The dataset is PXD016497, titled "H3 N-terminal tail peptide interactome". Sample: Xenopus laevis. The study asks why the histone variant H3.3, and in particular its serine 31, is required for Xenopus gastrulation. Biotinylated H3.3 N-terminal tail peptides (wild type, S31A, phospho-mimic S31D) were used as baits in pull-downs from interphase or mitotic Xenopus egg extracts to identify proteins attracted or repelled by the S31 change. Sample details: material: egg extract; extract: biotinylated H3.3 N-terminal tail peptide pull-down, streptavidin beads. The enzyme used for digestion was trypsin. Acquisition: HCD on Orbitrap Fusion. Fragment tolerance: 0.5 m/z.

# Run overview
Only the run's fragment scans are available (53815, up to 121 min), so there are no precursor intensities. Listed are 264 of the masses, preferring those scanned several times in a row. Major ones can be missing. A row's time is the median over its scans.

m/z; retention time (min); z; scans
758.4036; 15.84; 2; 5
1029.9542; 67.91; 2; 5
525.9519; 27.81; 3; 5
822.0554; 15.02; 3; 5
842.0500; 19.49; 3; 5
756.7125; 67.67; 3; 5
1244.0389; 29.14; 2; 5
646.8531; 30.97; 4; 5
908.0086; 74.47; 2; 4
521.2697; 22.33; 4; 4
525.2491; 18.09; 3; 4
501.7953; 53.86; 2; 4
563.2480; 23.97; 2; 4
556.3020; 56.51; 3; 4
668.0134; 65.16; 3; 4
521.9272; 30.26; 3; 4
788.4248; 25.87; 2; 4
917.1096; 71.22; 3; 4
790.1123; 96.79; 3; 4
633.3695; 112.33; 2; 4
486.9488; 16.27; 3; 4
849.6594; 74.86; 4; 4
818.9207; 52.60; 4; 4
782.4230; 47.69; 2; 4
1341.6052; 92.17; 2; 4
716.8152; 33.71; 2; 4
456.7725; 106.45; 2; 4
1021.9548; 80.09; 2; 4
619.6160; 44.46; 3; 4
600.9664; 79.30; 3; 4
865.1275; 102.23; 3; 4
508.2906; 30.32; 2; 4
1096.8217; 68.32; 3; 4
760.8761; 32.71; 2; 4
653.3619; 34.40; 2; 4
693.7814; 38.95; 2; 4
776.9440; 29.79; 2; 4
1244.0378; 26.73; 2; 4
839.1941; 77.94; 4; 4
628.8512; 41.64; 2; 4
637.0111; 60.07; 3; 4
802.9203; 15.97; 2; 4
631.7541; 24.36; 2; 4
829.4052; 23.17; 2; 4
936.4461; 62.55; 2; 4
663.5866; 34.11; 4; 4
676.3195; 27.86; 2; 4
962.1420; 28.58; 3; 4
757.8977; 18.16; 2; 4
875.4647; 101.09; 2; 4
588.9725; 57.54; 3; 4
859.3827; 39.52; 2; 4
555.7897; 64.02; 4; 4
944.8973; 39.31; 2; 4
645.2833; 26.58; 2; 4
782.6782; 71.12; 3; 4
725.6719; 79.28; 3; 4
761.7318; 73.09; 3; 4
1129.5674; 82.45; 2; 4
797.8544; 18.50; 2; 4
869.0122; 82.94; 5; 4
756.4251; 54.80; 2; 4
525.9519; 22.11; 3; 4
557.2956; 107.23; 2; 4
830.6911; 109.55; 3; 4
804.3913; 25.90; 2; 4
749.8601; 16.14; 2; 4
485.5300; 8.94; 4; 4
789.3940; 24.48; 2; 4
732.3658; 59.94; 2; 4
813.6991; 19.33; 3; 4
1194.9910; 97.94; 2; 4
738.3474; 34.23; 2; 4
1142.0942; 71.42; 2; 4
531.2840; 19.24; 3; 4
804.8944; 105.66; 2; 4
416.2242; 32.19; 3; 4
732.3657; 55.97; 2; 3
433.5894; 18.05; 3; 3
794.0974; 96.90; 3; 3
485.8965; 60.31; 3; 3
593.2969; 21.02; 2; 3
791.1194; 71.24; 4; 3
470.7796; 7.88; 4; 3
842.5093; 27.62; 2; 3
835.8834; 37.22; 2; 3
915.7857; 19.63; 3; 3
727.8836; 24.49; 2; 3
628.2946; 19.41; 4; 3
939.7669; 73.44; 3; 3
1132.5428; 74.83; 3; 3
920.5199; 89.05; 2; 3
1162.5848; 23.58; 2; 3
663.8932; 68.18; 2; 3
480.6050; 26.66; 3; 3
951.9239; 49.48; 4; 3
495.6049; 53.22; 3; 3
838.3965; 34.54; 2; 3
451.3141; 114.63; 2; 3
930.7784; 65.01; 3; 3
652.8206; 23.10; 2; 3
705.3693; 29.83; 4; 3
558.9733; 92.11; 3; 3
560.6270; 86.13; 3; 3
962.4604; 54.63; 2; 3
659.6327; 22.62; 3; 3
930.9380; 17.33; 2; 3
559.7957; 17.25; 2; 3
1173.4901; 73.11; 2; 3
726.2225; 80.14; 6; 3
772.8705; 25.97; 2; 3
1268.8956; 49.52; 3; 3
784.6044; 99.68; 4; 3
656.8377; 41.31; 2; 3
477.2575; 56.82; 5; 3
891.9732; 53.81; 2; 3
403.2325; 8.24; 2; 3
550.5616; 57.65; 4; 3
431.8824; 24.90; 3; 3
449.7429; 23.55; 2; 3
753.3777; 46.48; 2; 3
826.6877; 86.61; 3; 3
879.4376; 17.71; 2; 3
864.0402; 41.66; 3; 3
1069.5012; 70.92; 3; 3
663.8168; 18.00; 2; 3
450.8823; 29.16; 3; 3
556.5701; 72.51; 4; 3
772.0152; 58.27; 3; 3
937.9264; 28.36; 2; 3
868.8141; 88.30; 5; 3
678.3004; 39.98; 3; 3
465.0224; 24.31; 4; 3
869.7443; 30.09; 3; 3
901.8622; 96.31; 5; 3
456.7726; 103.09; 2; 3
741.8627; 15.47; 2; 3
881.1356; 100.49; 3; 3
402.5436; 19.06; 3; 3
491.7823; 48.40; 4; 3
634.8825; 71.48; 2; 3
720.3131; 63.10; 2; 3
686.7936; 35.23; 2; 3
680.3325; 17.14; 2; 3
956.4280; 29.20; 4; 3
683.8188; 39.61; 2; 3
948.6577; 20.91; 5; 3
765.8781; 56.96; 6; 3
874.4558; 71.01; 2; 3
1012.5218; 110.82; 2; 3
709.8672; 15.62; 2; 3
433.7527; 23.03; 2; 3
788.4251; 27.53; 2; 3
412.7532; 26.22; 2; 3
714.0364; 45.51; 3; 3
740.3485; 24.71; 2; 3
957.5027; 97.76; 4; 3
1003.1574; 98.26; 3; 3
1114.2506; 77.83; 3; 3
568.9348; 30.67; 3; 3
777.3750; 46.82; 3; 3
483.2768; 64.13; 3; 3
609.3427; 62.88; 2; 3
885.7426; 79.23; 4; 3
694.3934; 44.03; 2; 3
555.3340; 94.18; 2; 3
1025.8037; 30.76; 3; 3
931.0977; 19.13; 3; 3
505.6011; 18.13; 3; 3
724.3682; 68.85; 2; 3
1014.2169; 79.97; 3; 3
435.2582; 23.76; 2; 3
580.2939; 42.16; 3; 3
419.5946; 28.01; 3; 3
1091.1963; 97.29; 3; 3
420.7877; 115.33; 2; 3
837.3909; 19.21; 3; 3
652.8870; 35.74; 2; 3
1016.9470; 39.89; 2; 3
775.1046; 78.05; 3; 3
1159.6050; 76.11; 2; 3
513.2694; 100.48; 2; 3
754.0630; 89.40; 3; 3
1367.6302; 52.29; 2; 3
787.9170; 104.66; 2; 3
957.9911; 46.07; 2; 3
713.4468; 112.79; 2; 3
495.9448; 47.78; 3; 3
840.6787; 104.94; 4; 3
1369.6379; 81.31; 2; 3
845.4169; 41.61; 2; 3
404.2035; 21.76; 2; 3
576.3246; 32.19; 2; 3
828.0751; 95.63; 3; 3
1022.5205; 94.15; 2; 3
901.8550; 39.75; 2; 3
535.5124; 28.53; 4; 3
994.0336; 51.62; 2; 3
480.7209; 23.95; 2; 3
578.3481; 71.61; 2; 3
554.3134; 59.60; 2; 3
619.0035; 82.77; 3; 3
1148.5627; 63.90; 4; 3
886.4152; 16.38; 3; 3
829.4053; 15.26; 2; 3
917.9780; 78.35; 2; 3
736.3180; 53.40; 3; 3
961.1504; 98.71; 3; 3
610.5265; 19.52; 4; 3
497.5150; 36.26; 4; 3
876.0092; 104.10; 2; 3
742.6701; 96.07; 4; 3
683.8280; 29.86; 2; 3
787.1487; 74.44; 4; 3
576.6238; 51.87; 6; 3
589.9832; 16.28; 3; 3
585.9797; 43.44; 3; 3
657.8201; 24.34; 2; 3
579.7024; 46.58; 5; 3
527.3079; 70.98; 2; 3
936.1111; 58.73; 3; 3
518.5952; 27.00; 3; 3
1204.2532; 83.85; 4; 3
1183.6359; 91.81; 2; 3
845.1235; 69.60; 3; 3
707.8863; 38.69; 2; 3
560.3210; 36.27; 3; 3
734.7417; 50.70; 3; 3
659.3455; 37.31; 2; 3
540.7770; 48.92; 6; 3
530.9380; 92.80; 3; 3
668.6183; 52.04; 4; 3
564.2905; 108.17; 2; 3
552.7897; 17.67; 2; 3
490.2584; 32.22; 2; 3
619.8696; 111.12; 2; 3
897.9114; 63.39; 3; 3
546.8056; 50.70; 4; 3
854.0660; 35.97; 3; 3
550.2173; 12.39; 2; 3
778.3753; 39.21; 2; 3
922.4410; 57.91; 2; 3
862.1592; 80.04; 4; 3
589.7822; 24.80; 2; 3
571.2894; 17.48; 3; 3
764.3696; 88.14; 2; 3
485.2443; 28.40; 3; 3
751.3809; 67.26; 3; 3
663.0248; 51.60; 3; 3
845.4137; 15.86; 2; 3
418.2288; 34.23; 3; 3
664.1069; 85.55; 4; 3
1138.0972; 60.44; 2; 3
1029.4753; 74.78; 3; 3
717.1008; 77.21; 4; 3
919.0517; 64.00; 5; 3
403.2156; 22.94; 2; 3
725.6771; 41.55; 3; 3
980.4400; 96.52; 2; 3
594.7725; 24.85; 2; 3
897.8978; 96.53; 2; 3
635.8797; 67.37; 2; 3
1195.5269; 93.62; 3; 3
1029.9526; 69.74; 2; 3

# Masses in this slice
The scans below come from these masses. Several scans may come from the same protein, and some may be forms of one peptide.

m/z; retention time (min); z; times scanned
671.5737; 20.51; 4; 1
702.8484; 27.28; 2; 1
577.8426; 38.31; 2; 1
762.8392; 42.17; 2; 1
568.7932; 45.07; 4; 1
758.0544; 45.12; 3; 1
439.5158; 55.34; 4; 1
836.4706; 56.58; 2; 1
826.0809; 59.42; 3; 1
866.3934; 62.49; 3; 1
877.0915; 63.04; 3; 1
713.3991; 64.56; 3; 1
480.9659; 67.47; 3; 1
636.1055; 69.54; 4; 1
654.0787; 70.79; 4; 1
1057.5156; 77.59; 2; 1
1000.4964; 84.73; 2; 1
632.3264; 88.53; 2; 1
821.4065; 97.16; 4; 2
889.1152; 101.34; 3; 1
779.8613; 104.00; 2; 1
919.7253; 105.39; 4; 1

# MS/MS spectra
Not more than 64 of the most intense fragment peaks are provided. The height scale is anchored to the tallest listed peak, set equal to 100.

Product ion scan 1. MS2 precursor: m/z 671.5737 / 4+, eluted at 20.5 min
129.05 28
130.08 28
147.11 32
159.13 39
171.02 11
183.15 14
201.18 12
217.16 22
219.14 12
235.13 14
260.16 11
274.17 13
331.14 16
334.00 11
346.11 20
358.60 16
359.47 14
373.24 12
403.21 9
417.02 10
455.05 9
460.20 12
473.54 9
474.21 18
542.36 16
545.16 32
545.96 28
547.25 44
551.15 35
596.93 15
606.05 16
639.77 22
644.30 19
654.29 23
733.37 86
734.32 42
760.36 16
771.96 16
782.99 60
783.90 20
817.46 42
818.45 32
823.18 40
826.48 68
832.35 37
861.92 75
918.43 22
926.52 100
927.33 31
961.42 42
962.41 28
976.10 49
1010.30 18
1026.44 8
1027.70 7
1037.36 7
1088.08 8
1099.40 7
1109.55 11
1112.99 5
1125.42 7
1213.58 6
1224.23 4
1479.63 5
What it could be:
1. TDGVHDKDNTRPGGNSAEVWSEAIK: 99%
Source protein: ATP-dependent RNA helicase DDX1 (ddx1, A2VD92)
Identified fragments: {"129.05": "y1-18", "130.08": "y1-17", "147.11": "y1", "159.13": "imm W", "217.16": "b2", "260.16": "y2", "274.17": "b3 or y5^2+", "331.14": "y3", "373.24": "b4", "460.20": "y4", "542.36": "b10^2+", "547.25": "y5", "606.05": "y17^3+", "644.30": "y18^3+", "733.37": "y6", "734.32": "y6 13C", "782.99": "b15^2+", "823.18": "y23^3+", "826.48": "b16^2+", "832.35": "y7", "861.92": "b17^2+", "926.52": "b18^2+", "961.42": "y8", "962.41": "y8 13C", "976.10": "b19^2+", "1112.99": "b21^2+"}

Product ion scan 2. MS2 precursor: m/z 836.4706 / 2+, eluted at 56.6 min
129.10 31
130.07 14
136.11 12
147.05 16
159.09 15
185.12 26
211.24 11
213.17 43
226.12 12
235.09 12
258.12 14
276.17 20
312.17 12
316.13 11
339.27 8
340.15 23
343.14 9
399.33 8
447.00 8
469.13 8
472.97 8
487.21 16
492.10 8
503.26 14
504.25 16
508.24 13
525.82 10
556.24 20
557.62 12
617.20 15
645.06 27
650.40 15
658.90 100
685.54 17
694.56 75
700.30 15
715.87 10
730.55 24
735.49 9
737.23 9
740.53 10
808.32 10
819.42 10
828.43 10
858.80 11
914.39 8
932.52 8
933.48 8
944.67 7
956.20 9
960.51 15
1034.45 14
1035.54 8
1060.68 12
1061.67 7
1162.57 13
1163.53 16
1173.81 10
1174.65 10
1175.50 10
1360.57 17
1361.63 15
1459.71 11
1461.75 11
What it could be:
1. VIVWNTKDVILDEK: 95%
Source protein: Myoferlin isoform X1 (myof.L, A0A8J0T9Y7)
Identified fragments: {"129.10": "y1-18", "147.05": "y1", "159.09": "imm W", "185.12": "a2", "213.17": "b2", "258.12": "y2-18", "276.17": "y2", "312.17": "b3", "487.21": "y4-17", "504.25": "y4", "617.20": "y5", "730.55": "y12^2+", "1060.68": "y9", "1061.67": "y9 13C", "1360.57": "y11", "1361.63": "y11 13C", "1459.71": "y12"}

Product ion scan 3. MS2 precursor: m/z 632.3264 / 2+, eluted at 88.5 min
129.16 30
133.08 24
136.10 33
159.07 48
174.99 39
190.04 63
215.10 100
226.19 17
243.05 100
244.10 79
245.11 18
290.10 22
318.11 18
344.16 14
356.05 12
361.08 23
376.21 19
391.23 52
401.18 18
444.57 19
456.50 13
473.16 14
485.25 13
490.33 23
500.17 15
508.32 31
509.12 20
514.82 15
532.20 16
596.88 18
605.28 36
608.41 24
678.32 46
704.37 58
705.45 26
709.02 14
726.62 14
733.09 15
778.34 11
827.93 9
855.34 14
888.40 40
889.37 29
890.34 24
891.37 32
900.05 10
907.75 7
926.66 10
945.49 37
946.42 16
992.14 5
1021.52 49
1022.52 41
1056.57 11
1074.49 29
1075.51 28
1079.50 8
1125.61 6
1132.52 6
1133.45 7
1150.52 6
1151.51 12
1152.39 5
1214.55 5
What it could be:
1. LEMWVDVFPK: 99%
Source protein: Myoferlin isoform X1 (myof.L, A0A8J0T9Y7)
Identified fragments: {"159.07": "imm W", "215.10": "a2", "226.19": "y2-18", "243.05": "b2", "356.05": "b3-18", "391.23": "y3", "473.16": "y4-17", "490.33": "y4", "532.20": "a4", "605.28": "y5", "704.37": "y6", "705.45": "y6 13C", "855.34": "b7-18", "1021.52": "y8", "1022.52": "y8 13C", "1132.52": "y9-18", "1133.45": "y9-17", "1150.52": "y9"}

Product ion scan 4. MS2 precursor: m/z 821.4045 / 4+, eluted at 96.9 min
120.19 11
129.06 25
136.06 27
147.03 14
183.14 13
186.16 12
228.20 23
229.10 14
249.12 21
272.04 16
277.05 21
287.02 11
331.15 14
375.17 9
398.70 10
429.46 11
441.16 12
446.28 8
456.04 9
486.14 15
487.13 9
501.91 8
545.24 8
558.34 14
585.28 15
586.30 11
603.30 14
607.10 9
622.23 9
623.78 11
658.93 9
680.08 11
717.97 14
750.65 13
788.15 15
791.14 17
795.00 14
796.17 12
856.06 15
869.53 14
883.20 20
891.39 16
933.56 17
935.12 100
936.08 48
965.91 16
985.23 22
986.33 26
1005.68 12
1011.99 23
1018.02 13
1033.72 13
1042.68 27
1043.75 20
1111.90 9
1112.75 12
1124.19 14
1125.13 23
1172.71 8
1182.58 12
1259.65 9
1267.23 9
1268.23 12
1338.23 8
What it could be:
1. EFLNVFGNDYNTPDGTGVRDYIHIVDLAK: 90%
Source protein: UDP-glucose 4-epimerase (gale.L, Q7ZZM6)
Identified fragments: {"120.19": "imm F", "129.06": "y1-18", "136.06": "imm Y", "147.03": "y1", "249.12": "a2", "277.05": "b2", "331.15": "y3", "446.28": "y4", "486.14": "b4-18", "545.24": "y5", "603.30": "b5", "623.78": "y17^3+", "935.12": "y17^2+", "1042.68": "y19^2+", "1124.19": "y20^2+", "1182.58": "b10-17", "1267.23": "y23^2+"}

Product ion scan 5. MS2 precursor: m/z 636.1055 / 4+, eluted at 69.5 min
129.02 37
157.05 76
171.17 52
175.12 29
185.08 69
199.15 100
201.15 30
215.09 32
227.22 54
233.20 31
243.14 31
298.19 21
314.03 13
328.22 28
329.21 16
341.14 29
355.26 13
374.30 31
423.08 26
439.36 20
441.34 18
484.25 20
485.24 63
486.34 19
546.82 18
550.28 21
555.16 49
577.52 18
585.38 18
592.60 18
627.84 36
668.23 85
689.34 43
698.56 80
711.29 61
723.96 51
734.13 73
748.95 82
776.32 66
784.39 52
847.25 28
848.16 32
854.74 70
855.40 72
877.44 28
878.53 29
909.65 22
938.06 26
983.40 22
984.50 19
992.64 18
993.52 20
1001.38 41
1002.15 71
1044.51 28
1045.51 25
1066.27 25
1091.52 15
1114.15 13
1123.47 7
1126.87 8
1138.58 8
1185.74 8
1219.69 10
What it could be:
1. ALIIEPSRELAEQTLNNVKQFK: 90%
Source protein: ATP-dependent RNA helicase DDX1 (ddx1, A2VD92)
Identified fragments: {"129.02": "y1-18", "157.05": "a2", "185.08": "b2", "298.19": "b3", "439.36": "y7^2+", "550.28": "y4", "668.23": "y17^3+", "711.29": "y18^3+", "748.95": "y19^3+", "776.32": "b14^2+", "877.44": "y7", "909.65": "y15^2+", "938.06": "b17-18^2+", "992.64": "y17-18^2+ or b9-17", "1001.38": "y17^2+", "1066.27": "y18^2+", "1091.52": "y9", "1219.69": "y10"}

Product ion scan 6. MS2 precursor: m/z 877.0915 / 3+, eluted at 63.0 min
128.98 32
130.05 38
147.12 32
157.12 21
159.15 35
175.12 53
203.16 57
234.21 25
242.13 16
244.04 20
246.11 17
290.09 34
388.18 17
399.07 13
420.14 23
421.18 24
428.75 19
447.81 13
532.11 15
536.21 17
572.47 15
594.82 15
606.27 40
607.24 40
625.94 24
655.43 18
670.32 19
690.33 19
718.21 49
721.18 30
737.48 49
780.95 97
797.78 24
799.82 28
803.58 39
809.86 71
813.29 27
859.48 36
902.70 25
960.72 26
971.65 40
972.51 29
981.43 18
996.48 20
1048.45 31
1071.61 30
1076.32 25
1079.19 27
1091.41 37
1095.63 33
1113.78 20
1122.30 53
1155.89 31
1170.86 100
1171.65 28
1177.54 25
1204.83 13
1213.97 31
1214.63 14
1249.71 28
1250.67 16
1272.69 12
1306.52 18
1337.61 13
What it could be:
1. MASPTTVHLQEKEEEVVDWWSK: 99%
Source protein: Myoferlin isoform X1 (myof.L, A0A8J0T9Y7)
Identified fragments: {"128.98": "y1-18", "130.05": "y1-17", "147.12": "y1", "159.15": "imm W", "175.12": "a2", "203.16": "b2", "234.21": "y2", "290.09": "b3", "420.14": "y3", "606.27": "y4", "670.32": "b7-18", "718.21": "y11^2+", "721.18": "y5", "737.48": "b19^3+", "780.95": "y19^3+", "809.86": "y20^3+", "971.65": "y15^2+", "1048.45": "y8", "1071.61": "y17^2+", "1122.30": "y18^2+", "1170.86": "y19^2+", "1177.54": "y9", "1213.97": "y20^2+", "1249.71": "y21^2+", "1306.52": "y10"}

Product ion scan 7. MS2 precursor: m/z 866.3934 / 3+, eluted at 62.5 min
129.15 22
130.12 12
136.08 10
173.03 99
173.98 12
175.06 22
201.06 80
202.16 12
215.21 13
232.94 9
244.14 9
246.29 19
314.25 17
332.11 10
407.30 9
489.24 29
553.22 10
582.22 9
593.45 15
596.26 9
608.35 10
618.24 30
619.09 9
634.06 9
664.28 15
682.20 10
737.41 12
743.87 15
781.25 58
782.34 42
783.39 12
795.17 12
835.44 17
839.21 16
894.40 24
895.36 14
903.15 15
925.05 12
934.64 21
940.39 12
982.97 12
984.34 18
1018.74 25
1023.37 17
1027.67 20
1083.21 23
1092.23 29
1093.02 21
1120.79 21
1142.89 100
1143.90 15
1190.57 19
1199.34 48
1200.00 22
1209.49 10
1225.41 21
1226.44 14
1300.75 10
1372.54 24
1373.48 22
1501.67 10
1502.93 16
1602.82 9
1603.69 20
What it could be:
1. SLLTEADAGHTEFSDEIYENEAR: 99%
Source protein: Myoferlin isoform X1 (myof.L, A0A8J0T9Y7)
Identified fragments: {"136.08": "imm Y", "173.03": "a2", "175.06": "y1", "201.06": "b2", "314.25": "b3", "489.24": "y4", "618.24": "y5", "619.09": "y5 13C", "781.25": "y6", "894.40": "y7", "895.36": "y7 13C", "934.64": "y16^2+", "982.97": "y17-18^2+", "1023.37": "y8", "1027.67": "y18^2+", "1092.23": "y19^2+", "1142.89": "y20^2+", "1199.34": "y21^2+", "1225.41": "y10", "1226.44": "y10 13C", "1372.54": "y11 or b13", "1501.67": "y12"}

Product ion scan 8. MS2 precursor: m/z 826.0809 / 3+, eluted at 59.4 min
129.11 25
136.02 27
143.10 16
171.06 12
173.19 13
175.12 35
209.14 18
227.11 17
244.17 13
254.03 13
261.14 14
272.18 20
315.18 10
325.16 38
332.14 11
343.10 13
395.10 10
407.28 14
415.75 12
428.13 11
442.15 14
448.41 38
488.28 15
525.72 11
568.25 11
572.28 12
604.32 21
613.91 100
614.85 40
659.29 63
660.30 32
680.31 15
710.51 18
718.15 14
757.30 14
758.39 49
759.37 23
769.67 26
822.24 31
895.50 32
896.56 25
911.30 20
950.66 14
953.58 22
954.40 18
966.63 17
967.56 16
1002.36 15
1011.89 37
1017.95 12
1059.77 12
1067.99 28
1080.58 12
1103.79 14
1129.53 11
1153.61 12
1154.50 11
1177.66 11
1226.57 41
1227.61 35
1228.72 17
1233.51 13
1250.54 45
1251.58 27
What it could be:
1. GLTALDKDSFSDPYAHVSFLHR: 99%
Source protein: Myoferlin isoform X1 (myof.L, A0A8J0T9Y7)
Identified fragments: {"136.02": "imm Y", "143.10": "a2", "171.06": "b2", "175.12": "y1", "244.17": "a3", "254.03": "b3-18", "272.18": "b3", "315.18": "a4", "325.16": "b4-18", "343.10": "b4", "448.41": "y7^2+", "568.25": "b11^2+", "572.28": "y4", "613.91": "y10^2+", "659.29": "y5", "660.30": "y5 13C", "758.39": "y6", "759.37": "y6 13C", "769.67": "y20^3+", "895.50": "y7", "953.58": "y16^2+", "966.63": "y8", "1067.99": "y18^2+", "1129.53": "y9", "1153.61": "y20^2+", "1226.57": "y10", "1227.61": "y10 13C", "1250.54": "b12", "1251.58": "b12 13C"}

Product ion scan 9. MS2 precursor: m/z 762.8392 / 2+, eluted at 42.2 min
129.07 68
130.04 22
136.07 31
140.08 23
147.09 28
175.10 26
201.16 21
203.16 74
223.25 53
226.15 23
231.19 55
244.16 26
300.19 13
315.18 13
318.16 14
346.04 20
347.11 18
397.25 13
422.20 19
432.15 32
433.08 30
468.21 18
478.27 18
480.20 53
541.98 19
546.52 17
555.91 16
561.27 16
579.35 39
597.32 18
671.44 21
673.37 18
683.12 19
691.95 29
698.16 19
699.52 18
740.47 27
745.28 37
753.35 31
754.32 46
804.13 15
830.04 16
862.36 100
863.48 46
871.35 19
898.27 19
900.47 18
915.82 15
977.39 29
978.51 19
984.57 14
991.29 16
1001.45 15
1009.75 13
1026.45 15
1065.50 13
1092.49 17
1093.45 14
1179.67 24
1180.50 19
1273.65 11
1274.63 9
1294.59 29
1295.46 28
What it could be:
1. TEDSDDPSVVGEFK: 99%
Source protein: Myoferlin isoform X1 (myof.L, A0A8J0T9Y7)
Identified fragments: {"129.07": "y1-18", "147.09": "y1", "203.16": "a2", "231.19": "b2", "318.16": "a3", "346.04": "b3", "432.15": "y8^2+", "480.20": "y4", "561.27": "y5-18", "579.35": "y5", "753.35": "parent-18^2+", "862.36": "y8", "863.48": "y8 13C", "977.39": "y9", "978.51": "y9 13C", "1092.49": "y10", "1093.45": "y10 13C", "1179.67": "y11", "1180.50": "y11 13C", "1294.59": "y12", "1295.46": "y12 13C"}

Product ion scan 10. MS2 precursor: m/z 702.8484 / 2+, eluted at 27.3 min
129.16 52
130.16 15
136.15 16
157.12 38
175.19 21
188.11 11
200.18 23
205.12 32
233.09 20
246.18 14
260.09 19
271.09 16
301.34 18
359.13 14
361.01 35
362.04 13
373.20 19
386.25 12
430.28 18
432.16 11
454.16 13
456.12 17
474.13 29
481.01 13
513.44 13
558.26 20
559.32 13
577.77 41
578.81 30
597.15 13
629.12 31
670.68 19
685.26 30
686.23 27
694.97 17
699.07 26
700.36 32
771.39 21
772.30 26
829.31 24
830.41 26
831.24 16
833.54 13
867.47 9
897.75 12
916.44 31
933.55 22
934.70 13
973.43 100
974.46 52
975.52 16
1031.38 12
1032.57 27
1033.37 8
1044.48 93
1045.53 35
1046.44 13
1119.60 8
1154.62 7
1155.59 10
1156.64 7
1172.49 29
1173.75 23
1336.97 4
What it could be:
1. TMQAGSEAAQALAR: 99%
Source protein: Aminopeptidase B (XELAEV_18012237mg, A0A974HXY5)
Identified fragments: {"157.12": "y1-18", "175.19": "y1", "205.12": "a2", "233.09": "b2", "246.18": "y2", "359.13": "y3", "361.01": "b3", "430.28": "y4", "432.16": "b4", "558.26": "y5", "577.77": "y12-18^2+", "629.12": "y6", "700.36": "y7", "829.31": "y8 or b9-18", "916.44": "y9", "973.43": "y10", "974.46": "y10 13C", "1044.48": "y11", "1045.53": "y11 13C", "1154.62": "y12-18", "1172.49": "y12"}

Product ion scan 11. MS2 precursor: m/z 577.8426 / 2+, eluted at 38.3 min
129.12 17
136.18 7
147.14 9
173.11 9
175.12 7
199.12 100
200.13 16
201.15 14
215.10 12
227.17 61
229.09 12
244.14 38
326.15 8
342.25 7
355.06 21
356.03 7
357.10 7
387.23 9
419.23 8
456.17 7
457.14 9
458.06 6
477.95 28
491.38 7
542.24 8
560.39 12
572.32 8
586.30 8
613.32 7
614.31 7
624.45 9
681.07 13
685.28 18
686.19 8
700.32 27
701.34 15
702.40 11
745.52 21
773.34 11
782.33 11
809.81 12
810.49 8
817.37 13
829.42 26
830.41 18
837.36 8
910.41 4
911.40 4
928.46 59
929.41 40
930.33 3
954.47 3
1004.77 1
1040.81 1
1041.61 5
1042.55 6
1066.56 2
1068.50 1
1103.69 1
What it could be:
1. IIVESAANIPK: 99%
Source protein: Myoferlin isoform X1 (myof.L, A0A8J0T9Y7)
Identified fragments: {"129.12": "y1-18", "147.14": "y1", "199.12": "a2", "227.17": "b2", "244.14": "y2", "326.15": "b3", "700.32": "y7", "701.34": "y7 13C", "829.42": "y8", "830.41": "y8 13C", "910.41": "y9-18", "928.46": "y9", "929.41": "y9 13C", "1041.61": "y10"}

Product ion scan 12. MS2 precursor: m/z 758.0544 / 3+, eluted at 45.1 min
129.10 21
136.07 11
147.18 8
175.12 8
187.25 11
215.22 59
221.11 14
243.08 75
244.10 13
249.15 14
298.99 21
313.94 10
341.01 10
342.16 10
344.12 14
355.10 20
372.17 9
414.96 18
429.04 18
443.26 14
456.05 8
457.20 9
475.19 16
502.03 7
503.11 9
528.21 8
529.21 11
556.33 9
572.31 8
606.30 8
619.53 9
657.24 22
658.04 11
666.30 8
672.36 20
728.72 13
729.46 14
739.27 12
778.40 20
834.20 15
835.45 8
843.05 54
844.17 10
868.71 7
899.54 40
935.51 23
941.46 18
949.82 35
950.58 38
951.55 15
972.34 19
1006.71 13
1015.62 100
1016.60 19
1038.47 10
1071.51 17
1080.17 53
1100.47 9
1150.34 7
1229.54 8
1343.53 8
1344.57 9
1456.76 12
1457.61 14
What it could be:
1. IEMTLEVLNEKEADERPAGK: 99%
Source protein: Myoferlin isoform X1 (myof.L, A0A8J0T9Y7)
Identified fragments: {"147.18": "y1", "215.22": "a2", "243.08": "b2", "355.10": "y4-17", "372.17": "y4", "457.20": "b4-18", "475.19": "b4", "528.21": "y5", "606.30": "y11-18^2+", "657.24": "y6", "658.04": "y6 13C", "672.36": "y12^2+", "728.72": "y13^2+", "778.40": "y14^2+", "843.05": "y15^2+", "899.54": "y16^2+", "949.82": "y17^2+", "972.34": "y9", "1015.62": "y18^2+", "1080.17": "y19^2+", "1100.47": "y10", "1229.54": "y11", "1343.53": "y12", "1456.76": "y13", "1457.61": "y13 13C"}

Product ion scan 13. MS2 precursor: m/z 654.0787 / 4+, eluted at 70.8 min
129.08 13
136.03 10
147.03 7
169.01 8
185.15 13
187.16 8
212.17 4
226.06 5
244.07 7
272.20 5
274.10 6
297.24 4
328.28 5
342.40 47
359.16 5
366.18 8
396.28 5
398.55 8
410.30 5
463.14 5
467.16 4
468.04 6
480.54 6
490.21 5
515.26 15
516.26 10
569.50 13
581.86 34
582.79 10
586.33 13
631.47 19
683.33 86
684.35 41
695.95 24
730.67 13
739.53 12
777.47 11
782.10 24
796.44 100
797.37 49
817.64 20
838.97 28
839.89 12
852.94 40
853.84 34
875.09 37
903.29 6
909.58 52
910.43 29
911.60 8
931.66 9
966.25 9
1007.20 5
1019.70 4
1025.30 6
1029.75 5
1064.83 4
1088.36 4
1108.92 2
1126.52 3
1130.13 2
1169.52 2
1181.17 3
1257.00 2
What it could be:
1. RDREMEDDDVESNLLLPAGVALR: 99%
Source protein: Myoferlin isoform X1 (myof.L, A0A8J0T9Y7)
Identified fragments: {"129.08": "a1", "244.07": "a2", "272.20": "b2", "342.40": "y7^2+", "359.16": "y3", "515.26": "y5", "581.86": "b9^2+", "586.33": "y6", "631.47": "b10^2+", "683.33": "y7", "684.35": "y7 13C", "695.95": "b11^2+", "730.67": "b12-18^2+ or b12-17^2+", "739.53": "b12^2+", "796.44": "y8", "797.37": "y8 13C", "852.94": "b14^2+", "909.58": "y9", "910.43": "y9 13C", "966.25": "b16^2+"}

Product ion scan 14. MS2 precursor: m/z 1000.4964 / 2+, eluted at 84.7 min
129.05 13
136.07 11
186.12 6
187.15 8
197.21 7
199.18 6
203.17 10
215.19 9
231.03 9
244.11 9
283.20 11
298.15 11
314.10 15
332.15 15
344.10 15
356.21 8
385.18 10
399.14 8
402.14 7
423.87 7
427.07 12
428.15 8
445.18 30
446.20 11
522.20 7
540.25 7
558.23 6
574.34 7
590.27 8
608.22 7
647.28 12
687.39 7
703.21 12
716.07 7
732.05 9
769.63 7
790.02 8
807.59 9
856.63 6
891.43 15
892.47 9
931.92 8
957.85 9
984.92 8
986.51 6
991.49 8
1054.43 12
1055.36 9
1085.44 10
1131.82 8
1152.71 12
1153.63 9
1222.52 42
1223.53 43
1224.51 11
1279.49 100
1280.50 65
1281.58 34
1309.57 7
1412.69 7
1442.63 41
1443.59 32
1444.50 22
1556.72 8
What it could be:
1. ITTELYGPAYTCLEAAAGR: 99%
Source protein: Aminopeptidase B (XELAEV_18012237mg, A0A974HXY5)
Identified fragments: {"136.07": "imm Y", "187.15": "a2", "197.21": "b2-18", "215.19": "b2", "298.15": "b3-18", "356.21": "y4-18", "427.07": "b4-18", "445.18": "b4 or y5", "540.25": "b5-18", "558.23": "b5", "574.34": "y6", "687.39": "y7", "703.21": "b6-18", "891.43": "y9", "892.47": "y9 13C", "991.49": "parent-18^2+", "1054.43": "y10", "1055.36": "y10 13C", "1222.52": "y12", "1279.49": "y13", "1280.50": "y13 13C", "1442.63": "y14", "1443.59": "y14 13C"}

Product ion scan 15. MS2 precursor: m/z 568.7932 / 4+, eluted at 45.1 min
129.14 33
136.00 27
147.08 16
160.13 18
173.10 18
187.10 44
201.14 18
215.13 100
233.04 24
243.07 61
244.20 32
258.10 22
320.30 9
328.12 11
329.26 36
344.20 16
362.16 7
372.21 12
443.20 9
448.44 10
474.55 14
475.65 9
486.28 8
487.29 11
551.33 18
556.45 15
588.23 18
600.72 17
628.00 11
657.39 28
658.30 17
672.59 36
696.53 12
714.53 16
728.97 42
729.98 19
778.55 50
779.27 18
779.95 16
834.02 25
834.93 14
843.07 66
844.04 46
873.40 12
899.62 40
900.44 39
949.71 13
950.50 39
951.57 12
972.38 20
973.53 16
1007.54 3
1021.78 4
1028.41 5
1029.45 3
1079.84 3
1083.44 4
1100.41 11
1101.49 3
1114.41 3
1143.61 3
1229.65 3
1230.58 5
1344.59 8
The same neutral mass as scan 12, at another charge and at about the same time. Recurring here: that scan's y10, y11, y12^2+, y13^2+, y14^2+, y15^2+, y16^2+ and y19^2+.
What it could be:
1. IEMTLEVLNEKEADERPAGK: 99%
Source protein: Myoferlin isoform X1 (myof.L, A0A8J0T9Y7)
Identified fragments: {"147.08": "y1", "215.13": "a2", "243.07": "b2", "258.10": "y3-17", "329.26": "y6^2+", "372.21": "y4", "486.28": "y13^3+", "588.23": "b5", "657.39": "y6", "672.59": "y12^2+", "728.97": "y13^2+", "778.55": "y14^2+", "834.02": "y15-18^2+", "843.07": "y15^2+", "873.40": "b15^2+", "899.62": "y16^2+", "972.38": "y9", "973.53": "y9 13C", "1079.84": "y19^2+", "1083.44": "y10-17", "1100.41": "y10", "1101.49": "y10 13C", "1229.65": "y11"}

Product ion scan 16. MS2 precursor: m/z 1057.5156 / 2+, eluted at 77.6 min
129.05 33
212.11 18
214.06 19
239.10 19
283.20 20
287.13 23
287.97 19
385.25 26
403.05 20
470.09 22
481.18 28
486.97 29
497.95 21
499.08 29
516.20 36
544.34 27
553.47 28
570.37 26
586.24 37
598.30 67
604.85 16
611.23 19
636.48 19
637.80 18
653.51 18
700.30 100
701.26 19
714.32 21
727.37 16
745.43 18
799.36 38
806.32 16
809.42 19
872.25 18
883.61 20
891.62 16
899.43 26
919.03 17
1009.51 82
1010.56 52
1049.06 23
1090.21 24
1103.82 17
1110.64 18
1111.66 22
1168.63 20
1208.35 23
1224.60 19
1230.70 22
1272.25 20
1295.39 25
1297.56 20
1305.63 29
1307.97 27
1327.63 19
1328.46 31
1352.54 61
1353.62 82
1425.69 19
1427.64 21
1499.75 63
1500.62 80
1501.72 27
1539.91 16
What it could be:
1. QTATNVFGANTPIVSCTFDK: 99%
Source protein: Myoferlin isoform X1 (myof.L, A0A8J0T9Y7)
Identified fragments: {"129.05": "y1-18", "212.11": "b2-18", "283.20": "b3-18", "385.25": "b4-17", "516.20": "b5", "598.30": "b6-17", "700.30": "y6", "701.26": "y6 13C", "745.43": "b7-17", "799.36": "y7", "1009.51": "y9", "1010.56": "y9 13C", "1110.64": "y10", "1224.60": "y11", "1297.56": "b13-18", "1352.54": "y13", "1499.75": "y14"}

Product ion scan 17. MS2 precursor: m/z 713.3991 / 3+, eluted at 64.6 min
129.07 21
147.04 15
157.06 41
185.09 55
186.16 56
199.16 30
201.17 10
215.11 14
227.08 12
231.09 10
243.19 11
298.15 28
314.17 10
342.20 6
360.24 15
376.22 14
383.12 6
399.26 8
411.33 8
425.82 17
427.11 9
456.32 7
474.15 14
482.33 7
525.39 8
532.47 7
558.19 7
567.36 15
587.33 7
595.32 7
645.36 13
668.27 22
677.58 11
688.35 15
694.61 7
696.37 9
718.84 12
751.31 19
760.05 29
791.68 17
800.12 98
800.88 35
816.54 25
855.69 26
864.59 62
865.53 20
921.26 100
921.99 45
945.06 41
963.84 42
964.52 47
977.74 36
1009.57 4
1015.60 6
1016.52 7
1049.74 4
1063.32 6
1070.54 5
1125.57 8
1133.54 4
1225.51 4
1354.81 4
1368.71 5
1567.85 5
Compared with scan 5, this peptide measures about 403.22 Da lighter. Shared peaks include scan 5's b2 and b3. Shifted by that mass, divided by the ion's charge: that scan's y4 to 147.04 (y1 here), y7 to 474.15 (y4 here), y9 to 688.35 (y6 here), y10 to 816.54 (y7 here), y17^2+ to 800.12 (y14^2+ here).
What it could be:
1. ALIIEPSRELAEQTLNNVK: 99%
Source protein: ATP-dependent RNA helicase DDX1 (ddx1, A2VD92)
Identified fragments: {"129.07": "y1-18", "147.04": "y1", "157.06": "a2", "185.09": "b2", "298.15": "b3", "342.20": "y3-18", "360.24": "y3", "411.33": "b4", "456.32": "y4-18", "474.15": "y4", "587.33": "y5", "688.35": "y6", "696.37": "a7", "751.31": "y13^2+", "800.12": "y14^2+", "816.54": "y7", "864.59": "y15^2+", "921.26": "y16^2+", "977.74": "y17^2+", "1009.57": "b9", "1016.52": "y9"}

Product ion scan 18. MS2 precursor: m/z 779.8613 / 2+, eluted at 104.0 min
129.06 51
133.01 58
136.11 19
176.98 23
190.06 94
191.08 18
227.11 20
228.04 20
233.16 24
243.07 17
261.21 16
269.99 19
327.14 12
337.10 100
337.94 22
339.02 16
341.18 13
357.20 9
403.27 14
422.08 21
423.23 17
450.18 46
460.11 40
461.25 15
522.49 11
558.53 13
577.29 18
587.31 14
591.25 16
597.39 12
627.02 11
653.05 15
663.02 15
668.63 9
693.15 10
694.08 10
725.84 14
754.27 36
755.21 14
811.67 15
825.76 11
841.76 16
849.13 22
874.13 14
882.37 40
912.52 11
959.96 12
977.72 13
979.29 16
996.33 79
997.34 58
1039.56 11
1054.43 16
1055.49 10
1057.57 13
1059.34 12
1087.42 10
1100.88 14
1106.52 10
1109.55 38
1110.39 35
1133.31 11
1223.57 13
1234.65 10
What it could be:
1. [Acetyl]-M[Oxidation]FLINQYMGGGGGR: 99%
Source protein: Calpain small subunit 1 (capns2.L, A0A1L8F971)
Identified fragments: {"136.11": "imm Y", "190.06": "b1", "337.10": "b2", "403.27": "y5", "450.18": "b3", "460.11": "y6", "461.25": "y6 13C", "591.25": "y7", "754.27": "y8", "755.21": "y8 13C", "882.37": "y9", "996.33": "y10", "997.34": "y10 13C", "1109.55": "y11"}

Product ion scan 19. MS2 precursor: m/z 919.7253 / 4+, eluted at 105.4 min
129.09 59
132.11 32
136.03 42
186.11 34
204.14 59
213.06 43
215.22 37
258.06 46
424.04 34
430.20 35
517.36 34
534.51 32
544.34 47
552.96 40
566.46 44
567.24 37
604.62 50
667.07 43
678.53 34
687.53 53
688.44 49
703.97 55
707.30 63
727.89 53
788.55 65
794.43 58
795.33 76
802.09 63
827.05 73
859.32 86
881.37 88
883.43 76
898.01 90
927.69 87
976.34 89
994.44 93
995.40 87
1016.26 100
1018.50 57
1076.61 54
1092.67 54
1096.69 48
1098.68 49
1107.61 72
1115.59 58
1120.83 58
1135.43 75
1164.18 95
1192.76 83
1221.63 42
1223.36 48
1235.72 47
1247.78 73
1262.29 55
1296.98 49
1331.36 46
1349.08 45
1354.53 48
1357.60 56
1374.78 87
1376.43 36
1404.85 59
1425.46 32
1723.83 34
What it could be:
1. LTSS[Phospho]PPRDVVIEVDDTKPLLANQLLSSMSTAIGK: 65%
2. LTS[Phospho]SPPRDVVIEVDDTKPLLANQLLSSMSTAIGK: 10%
3. none of these: 25%
Too few site-determining ions to place the modification firmly.
Source protein: a variant or close relative of Myoferlin isoform X1 (myof.L, A0A8J0T9Y7), if the peptide is right
Identified fragments under the best match: {"129.09": "y1-18", "186.11": "y2-18", "204.14": "y2", "215.22": "b2", "517.36": "b9^2+", "707.30": "y7", "794.43": "y8", "881.37": "y9", "994.44": "y10", "1107.61": "y11", "1120.83": "b31^3+", "1164.18": "b21^2+", "1235.72": "y12", "1374.78": "b12"}

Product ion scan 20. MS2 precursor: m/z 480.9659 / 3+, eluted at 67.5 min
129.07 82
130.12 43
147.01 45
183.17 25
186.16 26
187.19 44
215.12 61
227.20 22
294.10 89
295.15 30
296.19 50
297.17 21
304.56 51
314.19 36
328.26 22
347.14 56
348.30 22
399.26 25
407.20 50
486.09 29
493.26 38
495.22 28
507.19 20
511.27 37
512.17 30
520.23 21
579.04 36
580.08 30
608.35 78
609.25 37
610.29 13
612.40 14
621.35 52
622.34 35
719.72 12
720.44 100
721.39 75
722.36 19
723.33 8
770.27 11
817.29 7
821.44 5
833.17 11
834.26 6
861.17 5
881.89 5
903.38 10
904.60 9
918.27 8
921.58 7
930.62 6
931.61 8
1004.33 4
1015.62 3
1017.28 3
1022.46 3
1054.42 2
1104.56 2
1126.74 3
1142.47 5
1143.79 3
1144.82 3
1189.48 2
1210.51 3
What it could be:
1. LGKPDPIVTIIFK: 99%
Source protein: Myoferlin isoform X1 (myof.L, A0A8J0T9Y7)
Identified fragments: {"129.07": "y1-18", "147.01": "y1", "294.10": "y2", "304.56": "b6^2+", "407.20": "y3", "493.26": "b5-18", "511.27": "b5", "520.23": "y4", "608.35": "b6", "609.25": "b6 13C", "621.35": "y5", "720.44": "y6", "921.58": "b9", "930.62": "y8"}

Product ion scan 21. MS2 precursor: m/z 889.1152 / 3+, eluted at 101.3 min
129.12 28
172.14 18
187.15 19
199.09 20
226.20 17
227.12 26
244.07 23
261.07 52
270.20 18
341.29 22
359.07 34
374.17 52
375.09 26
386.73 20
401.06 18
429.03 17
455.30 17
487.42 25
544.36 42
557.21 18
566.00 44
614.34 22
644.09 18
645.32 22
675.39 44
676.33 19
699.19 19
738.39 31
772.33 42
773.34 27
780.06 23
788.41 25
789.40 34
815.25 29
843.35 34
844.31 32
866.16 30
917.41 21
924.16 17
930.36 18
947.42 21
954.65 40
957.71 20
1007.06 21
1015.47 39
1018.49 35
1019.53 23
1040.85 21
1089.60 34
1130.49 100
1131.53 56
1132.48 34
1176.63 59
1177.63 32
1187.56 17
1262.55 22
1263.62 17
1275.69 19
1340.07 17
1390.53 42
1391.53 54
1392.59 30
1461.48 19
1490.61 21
What it could be:
1. RLFNQLAGDDMEVSATELMGILNK: 99%
Source protein: Calpain small subunit 1 (capns2.L, A0A1L8F971)
Identified fragments: {"129.12": "a1 or y1-18", "244.07": "y2-17 or y4^2+", "261.07": "y2", "270.20": "b2", "374.17": "y3", "386.73": "b6^2+", "487.42": "y4", "544.36": "y5", "566.00": "b10^2+", "675.39": "y6", "676.33": "y6 13C", "772.33": "b6", "773.34": "b6 13C", "780.06": "b14-18^2+", "788.41": "y7", "843.35": "b7", "917.41": "y8", "930.36": "b17-18^2+", "947.42": "y18^2+", "1015.47": "b9", "1018.49": "y9", "1019.53": "y9 13C", "1089.60": "y10", "1130.49": "b10", "1131.53": "b10 13C", "1176.63": "y11", "1177.63": "y11 13C", "1275.69": "y12", "1390.53": "b12"}

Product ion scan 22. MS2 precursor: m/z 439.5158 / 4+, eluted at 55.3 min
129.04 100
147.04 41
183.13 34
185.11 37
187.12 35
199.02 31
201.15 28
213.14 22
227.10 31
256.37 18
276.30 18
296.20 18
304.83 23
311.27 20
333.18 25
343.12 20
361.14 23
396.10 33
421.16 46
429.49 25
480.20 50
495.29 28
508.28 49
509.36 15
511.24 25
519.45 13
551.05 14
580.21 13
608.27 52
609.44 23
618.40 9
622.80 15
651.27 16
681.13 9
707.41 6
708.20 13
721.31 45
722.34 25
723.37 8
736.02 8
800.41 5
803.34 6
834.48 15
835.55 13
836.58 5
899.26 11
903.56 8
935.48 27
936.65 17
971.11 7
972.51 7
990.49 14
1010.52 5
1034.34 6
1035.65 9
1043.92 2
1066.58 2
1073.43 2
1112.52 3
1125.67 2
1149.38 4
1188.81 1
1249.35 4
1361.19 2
Relative to scan 20, this peptide measures about 314.16 Da heavier. Recurring here: that scan's b5 and y1. Shifted by that mass: scan 20's y4 to 834.48 (y7 here), y5 to 935.48 (y8 here).
What it could be:
1. LGKPDPIVTIIFKGEK: 99%
Source protein: Myoferlin isoform X1 (myof.L, A0A8J0T9Y7)
Identified fragments: {"129.04": "y1-18", "147.04": "y1", "199.02": "b4^2+", "256.37": "b5^2+", "304.83": "b6^2+ or y5^2+", "333.18": "y3", "361.14": "b7^2+ or y6^2+", "396.10": "b4", "511.24": "b5", "608.27": "y5 or b6", "622.80": "y11^2+", "721.31": "y6 or b7", "803.34": "b8-17", "834.48": "y7", "935.48": "y8", "936.65": "y8 13C"}

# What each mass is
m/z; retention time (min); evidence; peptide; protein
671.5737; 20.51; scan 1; TDGVHDKDNTRPGGNSAEVWSEAIK; ddx1
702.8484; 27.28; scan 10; TMQAGSEAAQALAR; Aminopeptidase B (A0A974HXY5)
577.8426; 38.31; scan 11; IIVESAANIPK; myof.L
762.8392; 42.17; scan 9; TEDSDDPSVVGEFK; myof.L
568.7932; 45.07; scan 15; IEMTLEVLNEKEADERPAGK; myof.L
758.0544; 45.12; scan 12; IEMTLEVLNEKEADERPAGK; myof.L
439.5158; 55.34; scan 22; LGKPDPIVTIIFKGEK; myof.L
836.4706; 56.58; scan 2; VIVWNTKDVILDEK; myof.L
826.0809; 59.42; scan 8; GLTALDKDSFSDPYAHVSFLHR; myof.L
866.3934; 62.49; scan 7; SLLTEADAGHTEFSDEIYENEAR; myof.L
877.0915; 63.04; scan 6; MASPTTVHLQEKEEEVVDWWSK; myof.L
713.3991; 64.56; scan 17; ALIIEPSRELAEQTLNNVK; ddx1
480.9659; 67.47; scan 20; LGKPDPIVTIIFK; myof.L
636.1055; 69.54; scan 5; ALIIEPSRELAEQTLNNVKQFK; ddx1
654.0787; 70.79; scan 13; RDREMEDDDVESNLLLPAGVALR; myof.L
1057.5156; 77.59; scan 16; QTATNVFGANTPIVSCTFDK; myof.L
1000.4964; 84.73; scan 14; ITTELYGPAYTCLEAAAGR; Aminopeptidase B (A0A974HXY5)
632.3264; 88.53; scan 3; LEMWVDVFPK; myof.L
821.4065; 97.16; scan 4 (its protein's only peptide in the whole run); EFLNVFGNDYNTPDGTGVRDYIHIVDLAK; gale.L (rests on one peptide)
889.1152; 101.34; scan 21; RLFNQLAGDDMEVSATELMGILNK; capns2.L
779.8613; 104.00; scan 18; [Acetyl]-M[Oxidation]FLINQYMGGGGGR; capns2.L
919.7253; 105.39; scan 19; LTSS[Phospho]PPRDVVIEVDDTKPLLANQLLSSMSTAIGK (uncertain); a variant or close relative of myof.L, if the peptide is right

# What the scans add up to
- Scans 1, 5 and 17: 3 peptides of ATP-dependent RNA helicase DDX1 (ddx1, A2VD92). These scans cover residues 289-310 and 466-490 of its 740 residues.
- Scans 2, 3, 6, 7, 8, 9, 11, 12, 13, 15, 16, 20 and 22: 12 peptides of Myoferlin isoform X1 (myof.L, A0A8J0T9Y7). These scans cover residues 4-14, 17-32, 333-355, 919-941, 1113-1132, 1147-1168, 1465-1486, 1538-1551, 1790-1799, 1822-1835 and 1991-2010 of its 2086 residues. Scan 19 may belong here too.
- Scans 10 and 14: 2 peptides of Aminopeptidase B (XELAEV_18012237mg, A0A974HXY5). These scans cover residues 329-347 and 581-594 of its 618 residues.
- Scans 18 and 21: 2 peptides of Calpain small subunit 1 (capns2.L, A0A1L8F971). These scans cover residues 1-14 and 63-86 of its 228 residues.